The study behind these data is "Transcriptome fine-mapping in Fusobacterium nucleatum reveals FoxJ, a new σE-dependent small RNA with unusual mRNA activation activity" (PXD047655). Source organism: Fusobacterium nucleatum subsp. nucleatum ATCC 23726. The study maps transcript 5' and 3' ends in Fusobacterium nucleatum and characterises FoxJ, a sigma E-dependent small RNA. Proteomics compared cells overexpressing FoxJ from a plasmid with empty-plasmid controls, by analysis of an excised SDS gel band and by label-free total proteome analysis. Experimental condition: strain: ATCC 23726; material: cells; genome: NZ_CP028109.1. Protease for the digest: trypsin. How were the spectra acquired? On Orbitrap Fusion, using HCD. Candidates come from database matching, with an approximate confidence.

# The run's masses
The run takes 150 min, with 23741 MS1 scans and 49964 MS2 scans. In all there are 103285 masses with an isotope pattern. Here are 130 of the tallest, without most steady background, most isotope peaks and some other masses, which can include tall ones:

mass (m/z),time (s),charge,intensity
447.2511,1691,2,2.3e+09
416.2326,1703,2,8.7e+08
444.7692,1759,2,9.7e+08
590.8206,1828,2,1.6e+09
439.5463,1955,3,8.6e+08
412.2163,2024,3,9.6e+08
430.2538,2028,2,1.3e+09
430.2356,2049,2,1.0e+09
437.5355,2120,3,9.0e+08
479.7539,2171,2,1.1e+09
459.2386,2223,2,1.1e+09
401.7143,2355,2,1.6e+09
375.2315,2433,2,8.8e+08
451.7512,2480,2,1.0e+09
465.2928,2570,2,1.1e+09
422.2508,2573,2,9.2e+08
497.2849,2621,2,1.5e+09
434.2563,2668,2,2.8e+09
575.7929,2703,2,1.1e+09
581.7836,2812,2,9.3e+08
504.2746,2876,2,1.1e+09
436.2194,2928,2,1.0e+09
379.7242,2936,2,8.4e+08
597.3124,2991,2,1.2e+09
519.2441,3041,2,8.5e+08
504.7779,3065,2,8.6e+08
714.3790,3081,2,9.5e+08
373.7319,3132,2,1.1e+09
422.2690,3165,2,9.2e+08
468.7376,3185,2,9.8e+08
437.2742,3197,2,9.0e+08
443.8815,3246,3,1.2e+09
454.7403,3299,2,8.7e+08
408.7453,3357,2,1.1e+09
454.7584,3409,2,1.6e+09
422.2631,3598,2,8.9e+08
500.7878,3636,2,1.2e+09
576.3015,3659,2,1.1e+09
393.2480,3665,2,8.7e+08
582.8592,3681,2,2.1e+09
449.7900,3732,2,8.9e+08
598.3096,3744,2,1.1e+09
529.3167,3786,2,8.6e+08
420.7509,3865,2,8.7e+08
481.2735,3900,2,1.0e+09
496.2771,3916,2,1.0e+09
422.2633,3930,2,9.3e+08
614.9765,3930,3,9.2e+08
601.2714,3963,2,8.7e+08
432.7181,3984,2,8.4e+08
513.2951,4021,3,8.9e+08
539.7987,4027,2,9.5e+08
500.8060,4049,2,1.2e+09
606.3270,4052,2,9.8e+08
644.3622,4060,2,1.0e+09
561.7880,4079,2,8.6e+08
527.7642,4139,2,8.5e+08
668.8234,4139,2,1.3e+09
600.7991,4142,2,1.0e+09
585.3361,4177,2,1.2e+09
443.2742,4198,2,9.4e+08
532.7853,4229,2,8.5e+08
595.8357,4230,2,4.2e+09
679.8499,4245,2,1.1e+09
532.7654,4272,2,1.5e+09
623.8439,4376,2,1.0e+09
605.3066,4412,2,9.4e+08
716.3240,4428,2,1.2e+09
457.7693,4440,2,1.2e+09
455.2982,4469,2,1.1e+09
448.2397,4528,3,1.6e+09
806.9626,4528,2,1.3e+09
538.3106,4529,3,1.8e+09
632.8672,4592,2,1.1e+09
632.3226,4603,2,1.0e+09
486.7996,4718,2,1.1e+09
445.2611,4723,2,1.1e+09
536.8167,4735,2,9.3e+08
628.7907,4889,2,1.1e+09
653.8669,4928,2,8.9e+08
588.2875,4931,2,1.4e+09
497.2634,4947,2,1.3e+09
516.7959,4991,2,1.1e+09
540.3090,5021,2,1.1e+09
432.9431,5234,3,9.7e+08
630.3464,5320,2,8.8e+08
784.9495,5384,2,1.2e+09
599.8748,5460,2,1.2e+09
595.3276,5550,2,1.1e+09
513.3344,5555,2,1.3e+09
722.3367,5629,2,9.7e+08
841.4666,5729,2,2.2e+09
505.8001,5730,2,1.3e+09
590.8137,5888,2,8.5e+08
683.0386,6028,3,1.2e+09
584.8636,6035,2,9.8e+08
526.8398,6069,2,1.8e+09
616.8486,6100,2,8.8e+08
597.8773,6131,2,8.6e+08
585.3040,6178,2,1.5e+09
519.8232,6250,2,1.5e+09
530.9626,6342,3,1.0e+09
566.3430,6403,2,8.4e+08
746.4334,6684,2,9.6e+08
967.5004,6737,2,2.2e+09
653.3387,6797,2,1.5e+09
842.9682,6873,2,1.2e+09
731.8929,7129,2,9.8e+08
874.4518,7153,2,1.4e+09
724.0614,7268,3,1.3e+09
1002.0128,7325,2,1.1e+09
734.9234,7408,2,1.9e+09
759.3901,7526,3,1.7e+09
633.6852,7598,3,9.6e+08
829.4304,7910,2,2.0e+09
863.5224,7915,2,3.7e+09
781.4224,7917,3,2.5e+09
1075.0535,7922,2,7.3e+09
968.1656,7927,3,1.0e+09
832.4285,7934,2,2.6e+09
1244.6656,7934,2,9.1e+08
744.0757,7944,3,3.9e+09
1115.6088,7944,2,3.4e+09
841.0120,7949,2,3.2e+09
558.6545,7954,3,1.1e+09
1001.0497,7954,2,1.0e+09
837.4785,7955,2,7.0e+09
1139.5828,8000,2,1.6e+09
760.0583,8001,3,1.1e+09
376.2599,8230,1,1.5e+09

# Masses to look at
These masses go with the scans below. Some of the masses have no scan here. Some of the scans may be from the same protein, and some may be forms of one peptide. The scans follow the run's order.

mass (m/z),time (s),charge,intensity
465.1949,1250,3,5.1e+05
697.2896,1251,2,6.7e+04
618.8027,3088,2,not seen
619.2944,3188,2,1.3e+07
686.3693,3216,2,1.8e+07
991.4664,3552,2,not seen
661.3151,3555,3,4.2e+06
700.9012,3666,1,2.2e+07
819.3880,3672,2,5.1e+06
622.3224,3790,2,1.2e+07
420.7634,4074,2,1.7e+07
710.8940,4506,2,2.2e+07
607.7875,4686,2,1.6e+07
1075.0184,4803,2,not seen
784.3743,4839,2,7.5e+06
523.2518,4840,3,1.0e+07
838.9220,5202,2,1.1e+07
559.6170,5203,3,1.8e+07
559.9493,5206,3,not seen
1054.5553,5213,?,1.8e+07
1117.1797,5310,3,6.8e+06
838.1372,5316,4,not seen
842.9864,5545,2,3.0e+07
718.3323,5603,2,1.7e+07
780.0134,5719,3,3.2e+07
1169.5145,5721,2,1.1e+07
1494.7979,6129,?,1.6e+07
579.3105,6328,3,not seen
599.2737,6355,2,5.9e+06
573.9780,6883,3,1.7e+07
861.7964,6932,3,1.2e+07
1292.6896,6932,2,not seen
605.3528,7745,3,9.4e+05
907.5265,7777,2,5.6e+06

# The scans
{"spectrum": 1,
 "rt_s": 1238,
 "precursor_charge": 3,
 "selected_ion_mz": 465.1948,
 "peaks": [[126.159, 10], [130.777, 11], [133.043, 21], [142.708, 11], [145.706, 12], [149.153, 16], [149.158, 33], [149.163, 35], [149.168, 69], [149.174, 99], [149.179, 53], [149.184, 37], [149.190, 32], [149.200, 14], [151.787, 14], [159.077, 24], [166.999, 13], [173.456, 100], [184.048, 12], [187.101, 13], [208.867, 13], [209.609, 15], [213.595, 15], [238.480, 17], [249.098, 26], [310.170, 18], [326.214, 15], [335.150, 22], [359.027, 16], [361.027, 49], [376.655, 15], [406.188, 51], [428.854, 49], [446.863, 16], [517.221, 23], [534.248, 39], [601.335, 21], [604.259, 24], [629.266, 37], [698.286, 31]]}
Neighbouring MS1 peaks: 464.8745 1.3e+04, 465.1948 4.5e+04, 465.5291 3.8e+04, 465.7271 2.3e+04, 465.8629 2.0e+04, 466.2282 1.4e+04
Top candidate: DANRGDC[Carbamidomethyl]AQAC[Carbamidomethyl]R
Reliability: 90%
Not ruled out: -
Source protein: Peptidase, U32 family (yegQ, D5RCV1)
Labelled peaks:
y_3	406.188
y_4	534.248
b_6	629.266
a_2	159.077
y_10^2	604.259
y_4-NH3	517.221
y_2	335.150
imm(C(cam))	133.043

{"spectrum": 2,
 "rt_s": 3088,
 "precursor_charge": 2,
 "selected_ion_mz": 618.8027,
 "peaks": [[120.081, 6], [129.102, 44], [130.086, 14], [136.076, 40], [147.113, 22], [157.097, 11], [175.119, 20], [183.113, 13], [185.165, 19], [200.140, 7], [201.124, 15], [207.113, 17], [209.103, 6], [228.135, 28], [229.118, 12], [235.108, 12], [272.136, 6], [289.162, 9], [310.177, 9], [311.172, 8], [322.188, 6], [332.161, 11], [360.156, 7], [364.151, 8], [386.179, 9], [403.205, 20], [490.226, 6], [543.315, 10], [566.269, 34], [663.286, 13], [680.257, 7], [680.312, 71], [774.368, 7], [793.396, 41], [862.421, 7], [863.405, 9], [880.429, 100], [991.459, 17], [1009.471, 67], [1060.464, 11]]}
Top candidate: AGVESLNYNNR
Reliability: 99%
Not ruled out: -
Source protein: Peptidase, U32 family (yegQ, D5RCV1)
Labelled peaks:
y_7	880.429
y_5	680.312
y_8	1009.471
int GV-CO	129.102
y_6	793.396
imm(Y)	136.076
y_4	566.269
b_3	228.135
y_1	175.119
y_3	403.205
y_8-H2O	991.459
int SL	201.124
int SL-H2O	183.113
y_5-NH3	663.286
int VE	229.118
int GV	157.097
y_3-NH3	386.179
y_7-NH3	863.405
y_2	289.162
y_7-H2O	862.421
a_3	200.140
y_2-NH3	272.136

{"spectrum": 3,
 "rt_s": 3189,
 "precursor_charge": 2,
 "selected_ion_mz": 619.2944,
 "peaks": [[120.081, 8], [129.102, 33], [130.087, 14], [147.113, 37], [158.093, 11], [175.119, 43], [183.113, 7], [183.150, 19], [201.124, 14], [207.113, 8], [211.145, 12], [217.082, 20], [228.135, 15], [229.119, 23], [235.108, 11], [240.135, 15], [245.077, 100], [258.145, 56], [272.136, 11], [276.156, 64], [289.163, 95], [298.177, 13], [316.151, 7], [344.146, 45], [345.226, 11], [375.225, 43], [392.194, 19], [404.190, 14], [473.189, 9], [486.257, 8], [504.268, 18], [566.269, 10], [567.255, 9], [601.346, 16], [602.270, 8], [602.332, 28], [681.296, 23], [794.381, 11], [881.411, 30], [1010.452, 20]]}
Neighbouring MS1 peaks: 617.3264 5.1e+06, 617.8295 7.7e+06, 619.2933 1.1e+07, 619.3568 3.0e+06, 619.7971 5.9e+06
Compared with scan 2, the neutral mass is about 0.98 Da heavier. Recurring here: scan 2's b_3, y_1 and y_2. Moved by the same mass: scan 2's y_3 to 404.190, y_4 to 567.255, y_5 to 681.296, y_6 to 794.381, y_7 to 881.411.
Top candidate: AGVESLNYN[Deamidated]NR
Reliability: 98%
Not ruled out: -
Source protein: Peptidase, U32 family (yegQ, D5RCV1)
Labelled peaks:
y_2	289.163
y_1	175.119
y_7	881.411
y_5	681.296
y_8	1010.452
b_3	228.135
y_3	404.190
y_1-NH3	158.093
y_2-NH3	272.136
y_6	794.381
y_4	567.255
int VES	316.151

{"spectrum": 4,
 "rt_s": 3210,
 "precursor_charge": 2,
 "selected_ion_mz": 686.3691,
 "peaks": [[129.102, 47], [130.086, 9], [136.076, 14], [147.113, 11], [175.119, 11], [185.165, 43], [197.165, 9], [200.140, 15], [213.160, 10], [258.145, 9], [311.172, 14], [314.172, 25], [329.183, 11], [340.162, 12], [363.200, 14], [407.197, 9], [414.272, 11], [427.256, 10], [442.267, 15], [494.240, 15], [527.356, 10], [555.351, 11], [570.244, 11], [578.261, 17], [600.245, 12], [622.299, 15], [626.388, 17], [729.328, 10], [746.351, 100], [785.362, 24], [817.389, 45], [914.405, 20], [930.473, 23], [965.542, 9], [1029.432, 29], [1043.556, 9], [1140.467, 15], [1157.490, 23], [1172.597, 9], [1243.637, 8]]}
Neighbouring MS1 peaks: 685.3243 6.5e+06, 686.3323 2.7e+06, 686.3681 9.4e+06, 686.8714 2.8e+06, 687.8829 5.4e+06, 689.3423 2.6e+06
Top candidate: KAELLAPAGNMEK
Reliability: 99%
Not ruled out: -
Source protein: Peptidase, U32 family (yegQ, D5RCV1)
Labelled peaks:
y_7	746.351
y_1-H2O	129.102
y_8	817.389
int AEL	314.172
y_9	930.473
b_6	626.388
y_5	578.261
b_2	200.140
b_4	442.267
b_3-H2O	311.172
int PAGN	340.162
int PAGNME	600.245
y_1	147.113
b_3	329.183
a_4	414.272
b_5	555.351
a_5	527.356
int AELL	427.256
y_7-NH3	729.328
b_10	965.542
y_2-H2O	258.145
y_1-NH3	130.086
y_11	1172.597
y_10	1043.556
y_3	407.197
y_12	1243.637
Looks chimeric with: VIQDEYQMSTR [z=2] - y_1 175.119, b_2 213.160, y_3 363.200, y_4 494.240, y_5 622.299, y_6 785.362, y_7 914.405, y_8 1029.432, y_9 1157.490

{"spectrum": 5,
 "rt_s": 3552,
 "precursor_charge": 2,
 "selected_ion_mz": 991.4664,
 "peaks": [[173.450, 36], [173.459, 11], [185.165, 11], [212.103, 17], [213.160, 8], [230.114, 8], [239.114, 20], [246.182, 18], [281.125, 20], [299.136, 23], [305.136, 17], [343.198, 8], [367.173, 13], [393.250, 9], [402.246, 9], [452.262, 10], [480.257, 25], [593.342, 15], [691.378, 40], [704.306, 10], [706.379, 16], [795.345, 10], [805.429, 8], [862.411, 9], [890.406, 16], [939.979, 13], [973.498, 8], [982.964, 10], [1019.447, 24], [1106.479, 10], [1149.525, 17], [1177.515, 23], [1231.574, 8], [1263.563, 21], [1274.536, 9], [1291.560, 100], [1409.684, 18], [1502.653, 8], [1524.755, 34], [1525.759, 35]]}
Top candidate: MGRETESVESANPNSFVK
Reliability: 99%
Not ruled out: -
Source protein: Peptidase, U32 family (yegQ, D5RCV1)
Labelled peaks:
b_12	1291.560
y_6	691.378
b_9	1019.447
b_11	1177.515
int PNS	299.136
a_12	1263.563
int PNS-H2O	281.125
y_2	246.182
a_11	1149.525
int NP	212.103
b_8	890.406
b_6	704.306
b_15^2	795.345
b_10	1106.479
precursor-NH3^2	982.964
b_12-NH3	1274.536
y_3	393.250
a_8	862.411
b_14	1502.653

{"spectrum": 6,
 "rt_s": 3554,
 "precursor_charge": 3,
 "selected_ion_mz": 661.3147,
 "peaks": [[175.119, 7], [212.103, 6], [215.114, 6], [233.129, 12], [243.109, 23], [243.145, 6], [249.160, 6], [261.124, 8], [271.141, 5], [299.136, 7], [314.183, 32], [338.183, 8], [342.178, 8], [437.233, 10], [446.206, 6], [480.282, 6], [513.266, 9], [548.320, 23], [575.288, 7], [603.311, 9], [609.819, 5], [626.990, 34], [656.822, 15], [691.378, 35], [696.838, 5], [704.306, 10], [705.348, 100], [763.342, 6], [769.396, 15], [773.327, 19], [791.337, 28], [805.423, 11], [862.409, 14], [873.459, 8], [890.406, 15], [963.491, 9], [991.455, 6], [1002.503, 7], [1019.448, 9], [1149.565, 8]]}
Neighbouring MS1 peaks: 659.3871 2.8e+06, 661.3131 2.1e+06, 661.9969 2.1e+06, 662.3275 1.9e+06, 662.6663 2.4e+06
The same neutral mass as scan 5, at another charge and at about the same time. Shared peaks include that scan's b_6, b_8, b_9 and y_6.
Top candidate: MGRETESVESANPNSFVK
Reliability: 90%
Not ruled out: -
Source protein: Peptidase, U32 family (yegQ, D5RCV1)
Labelled peaks:
y_6	691.378
b_7	791.337
b_7-H2O	773.327
b_8	890.406
a_8	862.409
y_7	805.423
b_6	704.306
b_9	1019.448
y_9	963.491
int PNS	299.136
int PNSF	446.206
a_9	991.455
a_7	763.342
y_4	480.282

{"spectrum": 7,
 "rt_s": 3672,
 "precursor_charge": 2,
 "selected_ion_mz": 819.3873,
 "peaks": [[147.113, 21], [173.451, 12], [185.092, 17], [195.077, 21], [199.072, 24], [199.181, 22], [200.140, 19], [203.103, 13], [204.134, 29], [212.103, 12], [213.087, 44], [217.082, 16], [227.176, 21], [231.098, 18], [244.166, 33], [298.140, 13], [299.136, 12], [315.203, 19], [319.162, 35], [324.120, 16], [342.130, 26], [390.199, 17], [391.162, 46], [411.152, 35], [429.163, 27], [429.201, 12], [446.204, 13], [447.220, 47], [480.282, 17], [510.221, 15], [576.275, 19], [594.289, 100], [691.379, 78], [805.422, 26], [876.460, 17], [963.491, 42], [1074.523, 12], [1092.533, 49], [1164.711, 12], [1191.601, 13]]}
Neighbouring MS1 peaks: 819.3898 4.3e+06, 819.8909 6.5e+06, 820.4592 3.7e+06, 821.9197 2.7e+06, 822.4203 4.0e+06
Against scan 6, the neutral mass is about 344.16 Da lighter. The peaks in common include that scan's y_4, y_6, y_7 and y_9.
Top candidate: ETESVESANPNSFVK
Reliability: 99%
Not ruled out: -
Source protein: Peptidase, U32 family (yegQ, D5RCV1)
Labelled peaks:
y_6	691.379
y_10	1092.533
b_2-H2O	213.087
y_9	963.491
b_4-H2O	429.163
b_3-H2O	342.130
y_7	805.422
y_1	147.113
b_2	231.098
y_4	480.282
y_8	876.460
a_2	203.103
y_11	1191.601
int PNSF	446.204
int PNS	299.136
y_10-H2O	1074.523

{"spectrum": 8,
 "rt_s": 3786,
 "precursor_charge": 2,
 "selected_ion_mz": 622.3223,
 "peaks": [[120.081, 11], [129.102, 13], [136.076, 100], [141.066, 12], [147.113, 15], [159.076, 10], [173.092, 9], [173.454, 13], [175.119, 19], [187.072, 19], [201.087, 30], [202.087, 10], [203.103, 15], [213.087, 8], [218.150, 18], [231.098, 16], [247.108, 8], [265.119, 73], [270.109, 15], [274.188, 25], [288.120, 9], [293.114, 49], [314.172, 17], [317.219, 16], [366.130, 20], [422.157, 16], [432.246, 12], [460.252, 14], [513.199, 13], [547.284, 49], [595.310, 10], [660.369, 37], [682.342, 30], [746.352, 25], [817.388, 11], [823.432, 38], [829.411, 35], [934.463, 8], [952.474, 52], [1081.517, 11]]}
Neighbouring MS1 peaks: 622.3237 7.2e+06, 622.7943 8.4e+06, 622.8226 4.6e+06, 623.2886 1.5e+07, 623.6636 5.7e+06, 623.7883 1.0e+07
Relative to scan 4, the neutral mass is about 128.09 Da lighter. The peaks in common include scan 4's y_1, y_7 and y_8. Shifted by that mass: scan 4's b_3 to 201.087 (b_2 here), b_4 to 314.172 (b_3 here).
Top candidate: AELLAPAGNMEK
Reliability: 90%
Not ruled out: -
Source protein: Peptidase, U32 family (yegQ, D5RCV1)
Labelled peaks:
b_2	201.087
y_7	746.352
b_3	314.172
y_1	147.113
y_1-H2O	129.102
y_8	817.388
a_2	173.092
Looks chimeric with: YEEYLSGEVR [z=2] - y_1 175.119, y_2 274.188, b_2 293.114, b_3 422.157, y_4 460.252, y_5 547.284, y_6 660.369, y_7 823.432, y_8 952.474, y_9 1081.517

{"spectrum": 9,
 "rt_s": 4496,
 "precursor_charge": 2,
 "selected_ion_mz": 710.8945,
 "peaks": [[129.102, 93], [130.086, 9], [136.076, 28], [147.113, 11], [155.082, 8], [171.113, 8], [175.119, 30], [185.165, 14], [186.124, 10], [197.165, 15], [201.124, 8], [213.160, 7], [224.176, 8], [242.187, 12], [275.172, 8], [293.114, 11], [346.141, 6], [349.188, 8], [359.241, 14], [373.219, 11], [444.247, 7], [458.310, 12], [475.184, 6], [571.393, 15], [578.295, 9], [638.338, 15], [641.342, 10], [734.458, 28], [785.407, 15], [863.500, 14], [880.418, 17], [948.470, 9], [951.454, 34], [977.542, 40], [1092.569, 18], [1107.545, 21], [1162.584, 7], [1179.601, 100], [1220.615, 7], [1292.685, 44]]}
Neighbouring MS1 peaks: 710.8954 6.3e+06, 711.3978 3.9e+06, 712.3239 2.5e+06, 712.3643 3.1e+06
Top candidate: KLSDNEYLVAIR
Reliability: 99%
Not ruled out: -
Source protein: Peptidase, U32 family (yegQ, D5RCV1)
Labelled peaks:
y_10	1179.601
y_11	1292.685
y_8	977.542
y_1	175.119
y_6	734.458
imm(Y)	136.076
y_9	1092.569
y_11-NH3^2	638.338
y_5	571.393
y_7	863.500
int LV-CO	185.165
y_3	359.241
b_2	242.187
y_4	458.310
int EY	293.114
b_2-H2O	224.176
int VA	171.113
int LS	201.124
b_4	444.247
int LV	213.160
y_10-NH3	1162.584

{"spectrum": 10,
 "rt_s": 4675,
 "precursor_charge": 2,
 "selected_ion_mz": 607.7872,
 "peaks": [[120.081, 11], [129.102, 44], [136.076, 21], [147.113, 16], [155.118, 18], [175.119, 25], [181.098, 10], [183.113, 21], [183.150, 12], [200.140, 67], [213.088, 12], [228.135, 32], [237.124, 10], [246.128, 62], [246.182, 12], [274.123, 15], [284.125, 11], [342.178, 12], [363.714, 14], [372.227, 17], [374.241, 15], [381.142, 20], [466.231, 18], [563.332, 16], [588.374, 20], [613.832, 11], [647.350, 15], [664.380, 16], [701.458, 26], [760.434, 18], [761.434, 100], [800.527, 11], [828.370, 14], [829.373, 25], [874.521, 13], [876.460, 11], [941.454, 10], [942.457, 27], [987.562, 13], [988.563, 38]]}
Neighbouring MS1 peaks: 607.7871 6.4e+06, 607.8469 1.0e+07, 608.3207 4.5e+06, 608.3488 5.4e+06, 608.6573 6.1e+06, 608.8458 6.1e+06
Top candidate: C[Carbamidomethyl]LLSNYMTGR
Reliability: 90%
Not ruled out: -
Source protein: Peptidase, U32 family (yegQ, D5RCV1)
Labelled peaks:
a_2	246.128
y_1	175.119
imm(Y)	136.076
b_2	274.123
y_7	828.370
y_8	941.454

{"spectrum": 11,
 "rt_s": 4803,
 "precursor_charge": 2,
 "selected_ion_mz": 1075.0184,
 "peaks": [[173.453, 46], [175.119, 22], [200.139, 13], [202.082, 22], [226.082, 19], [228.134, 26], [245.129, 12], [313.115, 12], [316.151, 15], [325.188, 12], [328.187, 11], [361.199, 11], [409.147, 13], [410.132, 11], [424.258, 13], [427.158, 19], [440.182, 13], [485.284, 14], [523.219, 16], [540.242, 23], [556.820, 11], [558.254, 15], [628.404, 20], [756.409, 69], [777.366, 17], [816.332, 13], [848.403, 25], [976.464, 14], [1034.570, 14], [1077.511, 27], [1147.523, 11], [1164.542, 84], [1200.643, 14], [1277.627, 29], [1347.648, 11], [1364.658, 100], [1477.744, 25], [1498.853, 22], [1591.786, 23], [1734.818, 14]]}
Top candidate: ENSNLNISISTQASNTNWR
Reliability: 99%
Not ruled out: -
Source protein: Peptidase, U32 family (yegQ, D5RCV1)
Labelled peaks:
y_12	1364.658
y_10	1164.542
y_11	1277.627
y_9	1077.511
int NL	228.134
y_7	848.403
y_13	1477.744
y_14	1591.786
b_5-H2O	540.242
y_1	175.119
int NS	202.082
b_4-H2O	427.158
b_2-H2O	226.082
y_6	777.366
b_5	558.254
y_8	976.464
int NL-CO	200.139
b_3-H2O	313.115
y_2	361.199
y_10-NH3	1147.523

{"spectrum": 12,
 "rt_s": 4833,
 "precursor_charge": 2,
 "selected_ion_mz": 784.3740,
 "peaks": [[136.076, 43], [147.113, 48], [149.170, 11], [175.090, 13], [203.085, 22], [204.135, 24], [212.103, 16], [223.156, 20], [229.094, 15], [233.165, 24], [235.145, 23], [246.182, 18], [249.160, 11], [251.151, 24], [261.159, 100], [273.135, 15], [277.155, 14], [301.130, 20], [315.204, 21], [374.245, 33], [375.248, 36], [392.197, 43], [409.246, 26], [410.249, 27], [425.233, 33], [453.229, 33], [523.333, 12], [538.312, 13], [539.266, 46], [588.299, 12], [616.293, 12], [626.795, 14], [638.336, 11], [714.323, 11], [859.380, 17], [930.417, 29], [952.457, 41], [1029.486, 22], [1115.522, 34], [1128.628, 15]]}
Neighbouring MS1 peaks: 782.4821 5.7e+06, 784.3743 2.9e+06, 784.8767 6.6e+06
Top candidate: MALHYGADAVFMGGK
Reliability: 99%
Not ruled out: -
Source protein: Peptidase, U32 family (yegQ, D5RCV1)
Labelled peaks:
y_3	261.159
y_1	147.113
y_5	539.266
y_4	392.197
imm(Y)	136.076
y_10	952.457
y_11	1115.522
a_4	425.233
b_4	453.229
b_9	930.417
y_2	204.135
int LH	251.151
b_10	1029.486
b_2	203.085
int LH-CO	223.156
int HY	301.130
b_8	859.380
int HY-CO	273.135
y_12^2	626.795
a_2	175.090
b_5	616.293
a_5	588.299
y_6	638.336

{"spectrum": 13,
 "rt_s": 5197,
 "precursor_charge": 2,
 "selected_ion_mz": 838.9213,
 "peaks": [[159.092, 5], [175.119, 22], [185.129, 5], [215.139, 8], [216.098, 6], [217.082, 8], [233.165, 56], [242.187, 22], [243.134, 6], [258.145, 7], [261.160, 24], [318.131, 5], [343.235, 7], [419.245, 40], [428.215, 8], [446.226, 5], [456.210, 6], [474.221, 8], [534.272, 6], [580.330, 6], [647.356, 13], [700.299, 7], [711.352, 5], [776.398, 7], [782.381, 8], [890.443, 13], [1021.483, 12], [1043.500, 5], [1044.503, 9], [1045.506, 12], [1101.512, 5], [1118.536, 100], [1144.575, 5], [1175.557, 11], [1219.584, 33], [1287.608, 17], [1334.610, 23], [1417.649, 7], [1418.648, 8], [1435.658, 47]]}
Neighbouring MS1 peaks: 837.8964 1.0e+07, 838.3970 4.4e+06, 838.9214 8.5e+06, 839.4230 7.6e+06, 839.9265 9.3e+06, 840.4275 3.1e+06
Top candidate: IKTDTPMNELDMLR
Reliability: 99%
Not ruled out: -
Source protein: Peptidase, U32 family (yegQ, D5RCV1)
Labelled peaks:
y_9	1118.536
y_12	1435.658
y_3	419.245
y_10	1219.584
y_11	1334.610
b_2	242.187
y_1	175.119
y_5	647.356
y_7	890.443
y_8	1021.483
y_13^2	782.381
y_12-H2O+i	1418.648
int TD	217.082
int EL-CO	215.139
b_3	343.235
y_12-H2O	1417.649
y_6	776.398
int PMNELD	700.299
y_4	534.272
int EL	243.134
int KTDT	446.226
y_9-NH3	1101.512
int TDT	318.131

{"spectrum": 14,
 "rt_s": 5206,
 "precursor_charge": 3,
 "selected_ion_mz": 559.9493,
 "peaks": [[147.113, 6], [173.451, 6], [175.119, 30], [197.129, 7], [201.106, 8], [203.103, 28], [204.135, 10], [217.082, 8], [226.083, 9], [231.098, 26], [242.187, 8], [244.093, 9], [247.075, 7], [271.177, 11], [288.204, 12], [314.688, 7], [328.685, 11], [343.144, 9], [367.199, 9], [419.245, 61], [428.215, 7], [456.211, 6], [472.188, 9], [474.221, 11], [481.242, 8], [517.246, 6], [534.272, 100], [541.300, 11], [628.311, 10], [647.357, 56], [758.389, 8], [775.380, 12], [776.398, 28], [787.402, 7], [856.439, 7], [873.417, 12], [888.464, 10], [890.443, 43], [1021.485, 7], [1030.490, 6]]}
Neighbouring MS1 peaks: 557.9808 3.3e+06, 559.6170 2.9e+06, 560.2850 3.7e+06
Top candidate: IKTDTPMNELDMLR isolated at M+1
Reliability: 99%
Not ruled out: -
Source protein: Peptidase, U32 family (yegQ, D5RCV1)
Labelled peaks:
y_4	534.272
y_3	419.245
y_5	647.357
y_7	890.443
y_1	175.119
y_6	776.398
y_7-NH3	873.417
y_2	288.204
b_5-H2O	541.300
y_2-NH3	271.177
b_6^2	328.685
int PMN	343.144
int NE	244.093
int NE-H2O	226.083
int PMNE	472.188
int TD	217.082
b_2	242.187
y_6-H2O	758.389
y_8	1021.485
b_7	787.402
int DM	247.075
y_4-NH3	517.246
b_9	1030.490

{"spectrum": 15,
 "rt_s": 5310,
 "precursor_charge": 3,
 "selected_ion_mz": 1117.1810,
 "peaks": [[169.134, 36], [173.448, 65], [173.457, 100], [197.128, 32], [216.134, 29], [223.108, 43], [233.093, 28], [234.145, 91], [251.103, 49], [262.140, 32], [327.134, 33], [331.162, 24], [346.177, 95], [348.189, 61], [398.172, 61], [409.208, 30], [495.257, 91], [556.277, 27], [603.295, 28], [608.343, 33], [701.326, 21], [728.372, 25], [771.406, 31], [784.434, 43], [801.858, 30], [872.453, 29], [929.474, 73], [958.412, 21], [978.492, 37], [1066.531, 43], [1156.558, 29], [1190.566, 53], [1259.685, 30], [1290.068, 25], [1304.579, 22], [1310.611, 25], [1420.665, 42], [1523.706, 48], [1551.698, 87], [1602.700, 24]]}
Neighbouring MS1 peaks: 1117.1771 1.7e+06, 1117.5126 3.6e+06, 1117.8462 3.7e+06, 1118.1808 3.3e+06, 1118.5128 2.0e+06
Top candidate: YSLVEETRPDETMPVYEDEHGTYIFNSK
Reliability: 99%
Not ruled out: -
Source protein: Peptidase, U32 family (yegQ, D5RCV1)
Labelled peaks:
b_3-H2O	346.177
y_4	495.257
y_2	234.145
b_13	1551.698
y_8	929.474
y_3	348.189
b_10	1190.566
b_2	251.103
a_13	1523.706
a_2	223.108
y_9	1066.531
b_12	1420.665
b_8	978.492
int PV-CO	169.134
y_5	608.343
int PV	197.128
y_6	771.406
y_13^2	801.858
y_2-H2O	216.134
y_7	872.453
b_2-H2O	233.093
b_22^2	1290.068
y_11	1310.611
y_3-NH3	331.162
y_13	1602.700

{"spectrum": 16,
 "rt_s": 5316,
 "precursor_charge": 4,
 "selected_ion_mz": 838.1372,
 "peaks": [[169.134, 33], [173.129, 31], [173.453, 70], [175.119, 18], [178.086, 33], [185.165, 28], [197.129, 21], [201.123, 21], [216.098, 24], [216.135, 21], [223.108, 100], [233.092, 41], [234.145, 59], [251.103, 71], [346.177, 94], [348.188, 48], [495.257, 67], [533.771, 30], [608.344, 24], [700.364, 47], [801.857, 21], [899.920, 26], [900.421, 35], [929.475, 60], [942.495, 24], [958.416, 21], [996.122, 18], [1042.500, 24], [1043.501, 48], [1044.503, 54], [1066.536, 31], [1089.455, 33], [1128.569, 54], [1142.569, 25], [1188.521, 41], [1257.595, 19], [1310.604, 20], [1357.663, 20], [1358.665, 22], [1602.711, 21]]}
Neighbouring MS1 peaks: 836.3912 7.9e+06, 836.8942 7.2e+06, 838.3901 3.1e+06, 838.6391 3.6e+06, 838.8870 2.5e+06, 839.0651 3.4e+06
The same neutral mass as scan 15, at another charge and at about the same time. The peaks in common include that scan's y_3, y_4, y_5, y_8, y_9, y_11, y_13 and y_13^2.
Top candidate: YSLVEETRPDETMPVYEDEHGTYIFNSK
Reliability: 90%
Not ruled out: -
Source protein: Peptidase, U32 family (yegQ, D5RCV1)
Labelled peaks:
a_2	223.108
b_3-H2O	346.177
b_2	251.103
y_4	495.257
y_8	929.475
y_2	234.145
y_3	348.188
b_2-H2O	233.092
y_15^2+i	900.421
int PV-CO	169.134
y_9	1066.536
int SL-CO	173.129
y_9^2	533.771
y_15^2	899.920
y_5	608.344
int SL	201.123
y_2-H2O	216.135
int PV	197.129
y_13^2	801.857
y_13	1602.711
y_11	1310.604
y_25^3	996.122

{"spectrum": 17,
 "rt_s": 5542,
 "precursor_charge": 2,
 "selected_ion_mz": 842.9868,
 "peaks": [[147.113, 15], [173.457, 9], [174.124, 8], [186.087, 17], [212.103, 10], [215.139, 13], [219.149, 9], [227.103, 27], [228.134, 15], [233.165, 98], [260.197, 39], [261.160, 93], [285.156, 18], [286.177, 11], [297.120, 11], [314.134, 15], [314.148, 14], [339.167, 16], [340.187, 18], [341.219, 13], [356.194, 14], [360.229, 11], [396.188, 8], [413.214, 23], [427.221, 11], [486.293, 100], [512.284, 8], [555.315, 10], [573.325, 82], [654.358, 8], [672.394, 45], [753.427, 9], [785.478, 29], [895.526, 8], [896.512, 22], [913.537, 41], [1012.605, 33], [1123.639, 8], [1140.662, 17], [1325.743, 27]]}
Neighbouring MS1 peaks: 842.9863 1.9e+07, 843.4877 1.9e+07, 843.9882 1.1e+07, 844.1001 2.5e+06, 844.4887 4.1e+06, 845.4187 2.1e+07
Top candidate: LFVGQQVQIVSPEIK
Reliability: 99%
Not ruled out: -
Source protein: Peptidase, U32 family (yegQ, D5RCV1)
Labelled peaks:
y_4	486.293
a_2	233.165
b_2	261.160
y_5	573.325
y_6	672.394
y_8	913.537
y_2	260.197
y_9	1012.605
y_7	785.478
y_12	1325.743
int PE	227.103
int VGQQ	413.214
y_8-NH3	896.512
int PEI	340.187
int VGQ	285.156
y_10	1140.662
int GQ	186.087
y_1	147.113
int SPE	314.134
int QV	228.134
int GQQ	314.148
int QQV	356.194
int VQI	341.219
int SPEI	427.221
b_3	360.229
y_5-H2O	555.315
y_10-NH3	1123.639
y_8-H2O	895.526

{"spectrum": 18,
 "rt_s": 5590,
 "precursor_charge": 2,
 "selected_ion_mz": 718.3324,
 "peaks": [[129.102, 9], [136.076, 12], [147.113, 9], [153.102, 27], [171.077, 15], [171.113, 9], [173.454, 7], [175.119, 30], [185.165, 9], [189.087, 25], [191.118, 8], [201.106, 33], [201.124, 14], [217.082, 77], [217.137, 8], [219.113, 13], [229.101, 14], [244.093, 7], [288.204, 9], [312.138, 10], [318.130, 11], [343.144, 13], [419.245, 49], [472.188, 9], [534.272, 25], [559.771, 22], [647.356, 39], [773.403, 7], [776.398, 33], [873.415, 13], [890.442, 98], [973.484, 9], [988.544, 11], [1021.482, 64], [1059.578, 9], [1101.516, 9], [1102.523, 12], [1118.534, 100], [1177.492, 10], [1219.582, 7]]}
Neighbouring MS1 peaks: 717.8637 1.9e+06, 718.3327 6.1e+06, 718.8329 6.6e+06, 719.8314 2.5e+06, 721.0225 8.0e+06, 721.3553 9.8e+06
Relative to scan 13, the neutral mass is about 241.18 Da lighter. Shared peaks include that scan's y_3, y_4, y_5, y_6, y_7, y_8, y_9 and y_10.
Top candidate: TDTPMNELDMLR
Reliability: 99%
Not ruled out: -
Source protein: Peptidase, U32 family (yegQ, D5RCV1)
Labelled peaks:
y_9	1118.534
y_7	890.442
b_2	217.082
y_8	1021.482
y_3	419.245
y_5	647.356
y_6	776.398
int PM-CO	201.106
y_1	175.119
y_4	534.272
a_2	189.087
y_9^2	559.771
int PM	229.101
y_7-NH3	873.415
int PMN	343.144
y_9-NH3+i	1102.523
b_3	318.130
y_9-NH3	1101.516
int PMNE	472.188
y_2	288.204
int NE	244.093
y_10	1219.582

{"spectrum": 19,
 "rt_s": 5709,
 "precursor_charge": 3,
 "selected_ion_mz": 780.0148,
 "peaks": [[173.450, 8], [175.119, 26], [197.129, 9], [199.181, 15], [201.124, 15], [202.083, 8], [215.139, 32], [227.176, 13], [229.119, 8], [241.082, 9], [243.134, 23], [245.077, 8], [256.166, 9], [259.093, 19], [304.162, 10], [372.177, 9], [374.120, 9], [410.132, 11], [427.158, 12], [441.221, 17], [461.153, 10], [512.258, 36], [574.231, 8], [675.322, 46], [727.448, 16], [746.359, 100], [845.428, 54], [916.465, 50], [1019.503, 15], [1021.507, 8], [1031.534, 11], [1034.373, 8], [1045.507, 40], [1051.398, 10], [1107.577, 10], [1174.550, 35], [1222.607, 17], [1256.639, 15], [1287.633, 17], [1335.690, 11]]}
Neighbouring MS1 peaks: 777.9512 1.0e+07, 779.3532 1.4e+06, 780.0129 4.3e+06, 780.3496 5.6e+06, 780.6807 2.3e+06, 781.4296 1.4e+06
Top candidate: AGSNNFSDEELEEAVAYAHER
Reliability: 99%
Not ruled out: -
Source protein: Peptidase, U32 family (yegQ, D5RCV1)
Labelled peaks:
y_6	746.359
y_7	845.428
y_8	916.465
y_5	675.322
y_9	1045.507
y_4	512.258
y_10	1174.550
int EL-CO	215.139
y_1	175.119
int EL	243.134
int EE	259.093
y_3	441.221
y_11	1287.633
b_5-NH3	427.158
int SDEE	461.153
y_2	304.162
b_10	1051.398
int DEE	374.120
int EE-H2O	241.082
int EEL	372.177
b_6-NH3	574.231
b_10-NH3	1034.373
int SN	202.083
int DE	245.077

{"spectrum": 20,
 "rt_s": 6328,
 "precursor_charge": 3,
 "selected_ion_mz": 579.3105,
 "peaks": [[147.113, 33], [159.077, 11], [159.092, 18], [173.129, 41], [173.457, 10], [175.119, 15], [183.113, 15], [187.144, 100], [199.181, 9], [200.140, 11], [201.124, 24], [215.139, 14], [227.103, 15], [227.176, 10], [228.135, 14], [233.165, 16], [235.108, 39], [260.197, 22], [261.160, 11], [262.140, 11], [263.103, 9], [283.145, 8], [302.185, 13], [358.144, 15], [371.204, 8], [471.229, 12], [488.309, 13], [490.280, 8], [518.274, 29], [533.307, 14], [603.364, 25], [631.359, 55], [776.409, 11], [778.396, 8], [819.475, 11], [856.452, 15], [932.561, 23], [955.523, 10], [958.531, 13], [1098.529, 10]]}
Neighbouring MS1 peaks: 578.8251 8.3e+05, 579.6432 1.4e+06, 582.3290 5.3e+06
Top candidate: VRDFIM[Oxidation]PEMILLDK
Reliability: 99%
Not ruled out: -
Source protein: Peptidase, U32 family (yegQ, D5RCV1)
Labelled peaks:
b_5	631.359
y_1	147.113
b_4	518.274
a_5	603.364
int PEM	358.144
y_4	488.309
y_8	958.531
int PEMI	471.229
y_2	262.140
a_4	490.280
b_3	371.204
b_6	778.396

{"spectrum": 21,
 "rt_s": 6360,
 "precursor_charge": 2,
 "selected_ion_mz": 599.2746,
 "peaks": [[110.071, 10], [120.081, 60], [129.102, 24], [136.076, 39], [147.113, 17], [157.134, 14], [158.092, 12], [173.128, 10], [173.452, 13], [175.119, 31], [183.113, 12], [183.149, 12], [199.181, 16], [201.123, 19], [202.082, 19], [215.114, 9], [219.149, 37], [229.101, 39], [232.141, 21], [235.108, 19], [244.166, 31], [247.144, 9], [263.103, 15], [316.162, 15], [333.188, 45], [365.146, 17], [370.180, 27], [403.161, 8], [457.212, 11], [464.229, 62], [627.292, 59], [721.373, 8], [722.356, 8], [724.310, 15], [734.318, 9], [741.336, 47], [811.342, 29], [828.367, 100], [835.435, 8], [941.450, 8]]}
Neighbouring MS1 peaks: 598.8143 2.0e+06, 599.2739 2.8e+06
Relative to scan 10, the neutral mass is about 17.03 Da lighter. The peaks in common include scan 10's y_1, y_7 and y_8.
Top candidate: C[Pyro-carbamidomethyl]LLSNYMTGR
Reliability: 75%
Not ruled out: -
Source protein: Peptidase, U32 family (yegQ, D5RCV1), if the peptide is right
Labelled peaks:
y_7	828.367
y_4	464.229
y_5	627.292
y_6	741.336
y_3	333.188
a_2	229.101
imm(Y)	136.076
y_1	175.119
y_7-NH3	811.342
b_3	370.180
y_2	232.141
int LS	201.123
int SN	202.082
int SNY	365.146
y_3-NH3	316.162
y_6-NH3	724.310
y_1-NH3	158.092
int LS-H2O	183.113
b_4	457.212
int LS-CO	173.128
b_6	734.318
y_2-NH3	215.114
y_8	941.450

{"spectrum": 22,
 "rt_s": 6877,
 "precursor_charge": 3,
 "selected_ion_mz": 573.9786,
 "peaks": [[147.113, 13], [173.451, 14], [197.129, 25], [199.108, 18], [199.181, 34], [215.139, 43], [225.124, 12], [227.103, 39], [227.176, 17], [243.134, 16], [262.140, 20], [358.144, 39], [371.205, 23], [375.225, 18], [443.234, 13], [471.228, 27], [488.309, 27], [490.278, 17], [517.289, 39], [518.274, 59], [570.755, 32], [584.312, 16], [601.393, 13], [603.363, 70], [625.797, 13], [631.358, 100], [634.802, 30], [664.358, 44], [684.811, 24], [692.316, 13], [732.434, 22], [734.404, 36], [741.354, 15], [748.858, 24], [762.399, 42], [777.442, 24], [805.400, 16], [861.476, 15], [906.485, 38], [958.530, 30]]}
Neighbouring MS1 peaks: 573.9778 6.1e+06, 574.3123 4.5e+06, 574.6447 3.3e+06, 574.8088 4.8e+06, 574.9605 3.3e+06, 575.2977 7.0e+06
Compared with scan 20, the neutral mass is about 16.00 Da lighter. Shared peaks include scan 20's b_3, b_4, b_5, y_1, y_2, y_4 and y_8. Shifted by that mass: scan 20's b_6 to 762.399.
Top candidate: VRDFIMPEMILLDK
Reliability: 99%
Not ruled out: -
Source protein: Peptidase, U32 family (yegQ, D5RCV1)
Labelled peaks:
b_5	631.358
a_5	603.363
b_4	518.274
b_6	762.399
int MPE	358.144
a_6	734.404
y_8	958.530
y_4	488.309
int IMPE	471.228
b_3	371.205
y_6	732.434
y_2	262.140
y_3	375.225
a_4	490.278
int PEMIL	584.312
y_7	861.476
y_5	601.393
y_1	147.113
Looks chimeric with: EIELFGWVR [z=2] - b_2 243.134, y_4 517.289, y_5 664.358, y_6 777.442, y_7 906.485

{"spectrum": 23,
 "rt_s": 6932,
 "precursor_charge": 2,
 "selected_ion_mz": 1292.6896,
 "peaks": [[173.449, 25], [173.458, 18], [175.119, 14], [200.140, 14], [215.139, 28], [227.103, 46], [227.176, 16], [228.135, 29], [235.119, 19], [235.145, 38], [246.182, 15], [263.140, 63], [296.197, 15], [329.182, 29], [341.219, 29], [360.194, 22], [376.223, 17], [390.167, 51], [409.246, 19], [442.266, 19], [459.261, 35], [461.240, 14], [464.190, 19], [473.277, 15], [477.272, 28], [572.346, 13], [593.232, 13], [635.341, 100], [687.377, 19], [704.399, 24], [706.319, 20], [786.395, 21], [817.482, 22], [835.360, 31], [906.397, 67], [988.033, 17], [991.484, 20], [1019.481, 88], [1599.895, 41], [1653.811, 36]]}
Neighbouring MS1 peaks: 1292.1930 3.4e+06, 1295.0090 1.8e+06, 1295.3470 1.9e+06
Top candidate: VYITLNIIPHNDELEALPEYVK isolated at M+1
Reliability: 90%
Not ruled out: -
Source protein: Peptidase, U32 family (yegQ, D5RCV1)
Labelled peaks:
y_5	635.341
b_2	263.140
int PEY	390.167
a_2	235.145
y_14	1653.811
b_4-H2O	459.261
int TLN	329.182
int LNI	341.219
b_4	477.272
b_6	704.399
b_7	817.482
int PHNDEL	706.319
int PHND	464.190
y_3	409.246
b_6-NH3	687.377
int ITLN	442.266
b_3	376.223
y_2	246.182
b_5-H2O	572.346
int PHNDE	593.232

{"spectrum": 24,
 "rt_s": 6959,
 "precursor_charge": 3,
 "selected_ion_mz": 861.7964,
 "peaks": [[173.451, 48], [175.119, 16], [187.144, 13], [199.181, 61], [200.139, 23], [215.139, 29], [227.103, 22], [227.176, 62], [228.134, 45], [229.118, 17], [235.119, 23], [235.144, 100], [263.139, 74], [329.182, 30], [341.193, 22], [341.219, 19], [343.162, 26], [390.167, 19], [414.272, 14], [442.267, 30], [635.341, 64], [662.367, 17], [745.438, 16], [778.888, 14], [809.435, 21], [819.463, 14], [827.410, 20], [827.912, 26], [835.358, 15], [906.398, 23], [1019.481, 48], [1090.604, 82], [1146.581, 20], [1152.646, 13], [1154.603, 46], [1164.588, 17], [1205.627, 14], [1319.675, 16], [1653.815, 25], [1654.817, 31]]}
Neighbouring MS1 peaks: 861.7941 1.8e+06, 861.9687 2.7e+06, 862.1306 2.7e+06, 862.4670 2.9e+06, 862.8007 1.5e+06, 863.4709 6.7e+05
Top candidate: VYITLNIIPHNDELEALPEYVK
Reliability: 60%
Not ruled out: -
Source protein: Peptidase, U32 family (yegQ, D5RCV1), if the peptide is right
Labelled peaks:
a_2	235.144
b_2	263.139
y_5	635.341
y_14+i	1654.817
int ITLN	442.267
int TLN	329.182
y_14^2+i	827.912
y_14	1653.815
b_14-H2O^2	809.435
y_14^2	827.410
int LNI	341.219
int PEY	390.167
y_7	819.463
y_13^2	778.888

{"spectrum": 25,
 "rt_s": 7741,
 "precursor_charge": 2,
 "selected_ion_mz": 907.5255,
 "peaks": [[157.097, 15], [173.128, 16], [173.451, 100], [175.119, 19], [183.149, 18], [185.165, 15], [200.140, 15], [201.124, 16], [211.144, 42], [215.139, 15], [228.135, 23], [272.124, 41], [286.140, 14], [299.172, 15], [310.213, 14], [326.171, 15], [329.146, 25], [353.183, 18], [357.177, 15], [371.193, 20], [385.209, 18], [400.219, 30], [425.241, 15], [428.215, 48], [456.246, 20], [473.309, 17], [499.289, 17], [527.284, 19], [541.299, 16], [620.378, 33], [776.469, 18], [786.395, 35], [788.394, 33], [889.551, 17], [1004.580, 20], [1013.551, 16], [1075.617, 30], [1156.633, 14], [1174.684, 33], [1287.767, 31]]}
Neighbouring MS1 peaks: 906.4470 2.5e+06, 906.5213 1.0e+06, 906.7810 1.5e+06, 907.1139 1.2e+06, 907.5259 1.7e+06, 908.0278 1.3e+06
Top candidate: VGVDGVIVADLGVFQVVK
Reliability: 98%
Not ruled out: -
Source protein: Peptidase, U32 family (yegQ, D5RCV1)
Labelled peaks:
b_5	428.215
int GVD	272.124
y_11	1174.684
y_5	620.378
y_12	1287.767
y_10	1075.617
a_5	400.219
int GVDG	329.146
b_4	371.193
y_9	1004.580
b_6	527.284
y_7	776.469
int DGVI	385.209
b_4-H2O	353.183
a_6	499.289
y_8	889.551
y_4	473.309
int ADLG	357.177
b_2	157.097
int VAD	286.140

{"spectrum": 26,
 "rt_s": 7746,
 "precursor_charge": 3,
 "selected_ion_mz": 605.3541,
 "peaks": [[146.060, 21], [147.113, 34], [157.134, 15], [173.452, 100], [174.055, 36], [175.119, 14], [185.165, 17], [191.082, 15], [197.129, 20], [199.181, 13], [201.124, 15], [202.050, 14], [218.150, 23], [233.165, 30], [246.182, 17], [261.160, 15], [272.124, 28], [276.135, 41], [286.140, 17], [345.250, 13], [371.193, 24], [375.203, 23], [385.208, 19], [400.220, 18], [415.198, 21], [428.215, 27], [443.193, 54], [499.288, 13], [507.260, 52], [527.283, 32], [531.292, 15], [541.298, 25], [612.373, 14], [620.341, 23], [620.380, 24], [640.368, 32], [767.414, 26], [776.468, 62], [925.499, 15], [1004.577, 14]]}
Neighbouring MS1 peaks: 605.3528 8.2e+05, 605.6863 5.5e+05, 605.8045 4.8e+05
The same neutral mass as scan 25, at another charge and at about the same time. Recurring here: that scan's b_4, b_5, b_6, y_5, y_7 and y_9.
Top candidate: VGVDGVIVADLGVFQVVK
Reliability: 99%
Not ruled out: -
Source protein: Peptidase, U32 family (yegQ, D5RCV1)
Labelled peaks:
y_7	776.468
y_1	147.113
b_6	527.283
b_7	640.368
int GVD	272.124
b_5	428.215
b_4	371.193
y_5	620.380
int VFQ	375.203
int DGVI	385.208
a_5	400.220
y_2	246.182
int VAD	286.140
b_10	925.499
a_7	612.373
y_9	1004.577
a_6	499.288
y_3	345.250

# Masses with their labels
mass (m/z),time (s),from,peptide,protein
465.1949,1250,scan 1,DANRGDC[Carbamidomethyl]AQAC[Carbamidomethyl]R,yegQ
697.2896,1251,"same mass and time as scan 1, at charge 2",DANRGDC[Carbamidomethyl]AQAC[Carbamidomethyl]R,yegQ
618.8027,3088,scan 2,AGVESLNYNNR,yegQ
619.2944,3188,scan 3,AGVESLNYN[Deamidated]NR,yegQ
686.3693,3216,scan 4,KAELLAPAGNMEK,yegQ
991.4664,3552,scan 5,MGRETESVESANPNSFVK,yegQ
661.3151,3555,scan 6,MGRETESVESANPNSFVK,yegQ
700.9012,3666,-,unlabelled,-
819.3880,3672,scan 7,ETESVESANPNSFVK,yegQ
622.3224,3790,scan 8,AELLAPAGNMEK,yegQ
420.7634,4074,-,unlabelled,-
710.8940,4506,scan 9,KLSDNEYLVAIR,yegQ
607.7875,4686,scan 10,C[Carbamidomethyl]LLSNYMTGR,yegQ
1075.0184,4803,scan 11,ENSNLNISISTQASNTNWR,yegQ
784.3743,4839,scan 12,MALHYGADAVFMGGK,yegQ
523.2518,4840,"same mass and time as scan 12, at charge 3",MALHYGADAVFMGGK,yegQ
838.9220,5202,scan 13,IKTDTPMNELDMLR,yegQ
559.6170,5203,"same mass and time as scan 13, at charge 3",IKTDTPMNELDMLR,yegQ
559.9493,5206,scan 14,IKTDTPMNELDMLR isolated at M+1,yegQ
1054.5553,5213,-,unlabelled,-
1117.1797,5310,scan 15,YSLVEETRPDETMPVYEDEHGTYIFNSK,yegQ
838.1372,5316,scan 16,YSLVEETRPDETMPVYEDEHGTYIFNSK,yegQ
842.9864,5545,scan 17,LFVGQQVQIVSPEIK,yegQ
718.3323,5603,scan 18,TDTPMNELDMLR,yegQ
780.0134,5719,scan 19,AGSNNFSDEELEEAVAYAHER,yegQ
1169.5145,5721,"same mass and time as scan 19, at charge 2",AGSNNFSDEELEEAVAYAHER,yegQ
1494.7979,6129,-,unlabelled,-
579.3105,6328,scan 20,VRDFIM[Oxidation]PEMILLDK,yegQ
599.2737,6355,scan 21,C[Pyro-carbamidomethyl]LLSNYMTGR (uncertain),"yegQ, if the peptide is right"
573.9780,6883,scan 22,VRDFIMPEMILLDK,yegQ
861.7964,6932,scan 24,VYITLNIIPHNDELEALPEYVK (uncertain),"yegQ, if the peptide is right"
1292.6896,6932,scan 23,VYITLNIIPHNDELEALPEYVK isolated at M+1,yegQ
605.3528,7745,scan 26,VGVDGVIVADLGVFQVVK,yegQ
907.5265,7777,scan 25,VGVDGVIVADLGVFQVVK,yegQ

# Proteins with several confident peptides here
- Scans 1, 2, 3, 4, 5, 6, 7, 8, 9, 10, 11, 12, 13, 14, 15, 16, 17, 18, 19, 20, 22, 23, 25 and 26: 18 peptides of Peptidase, U32 family (yegQ, D5RCV1). These scans cover residues 6-18, 21-35, 41-61, 65-86, 91-127, 179-200, 203-230, 307-317, 333-344 and 347-407 of its 410 residues. Scans 21 and 24 may belong here too.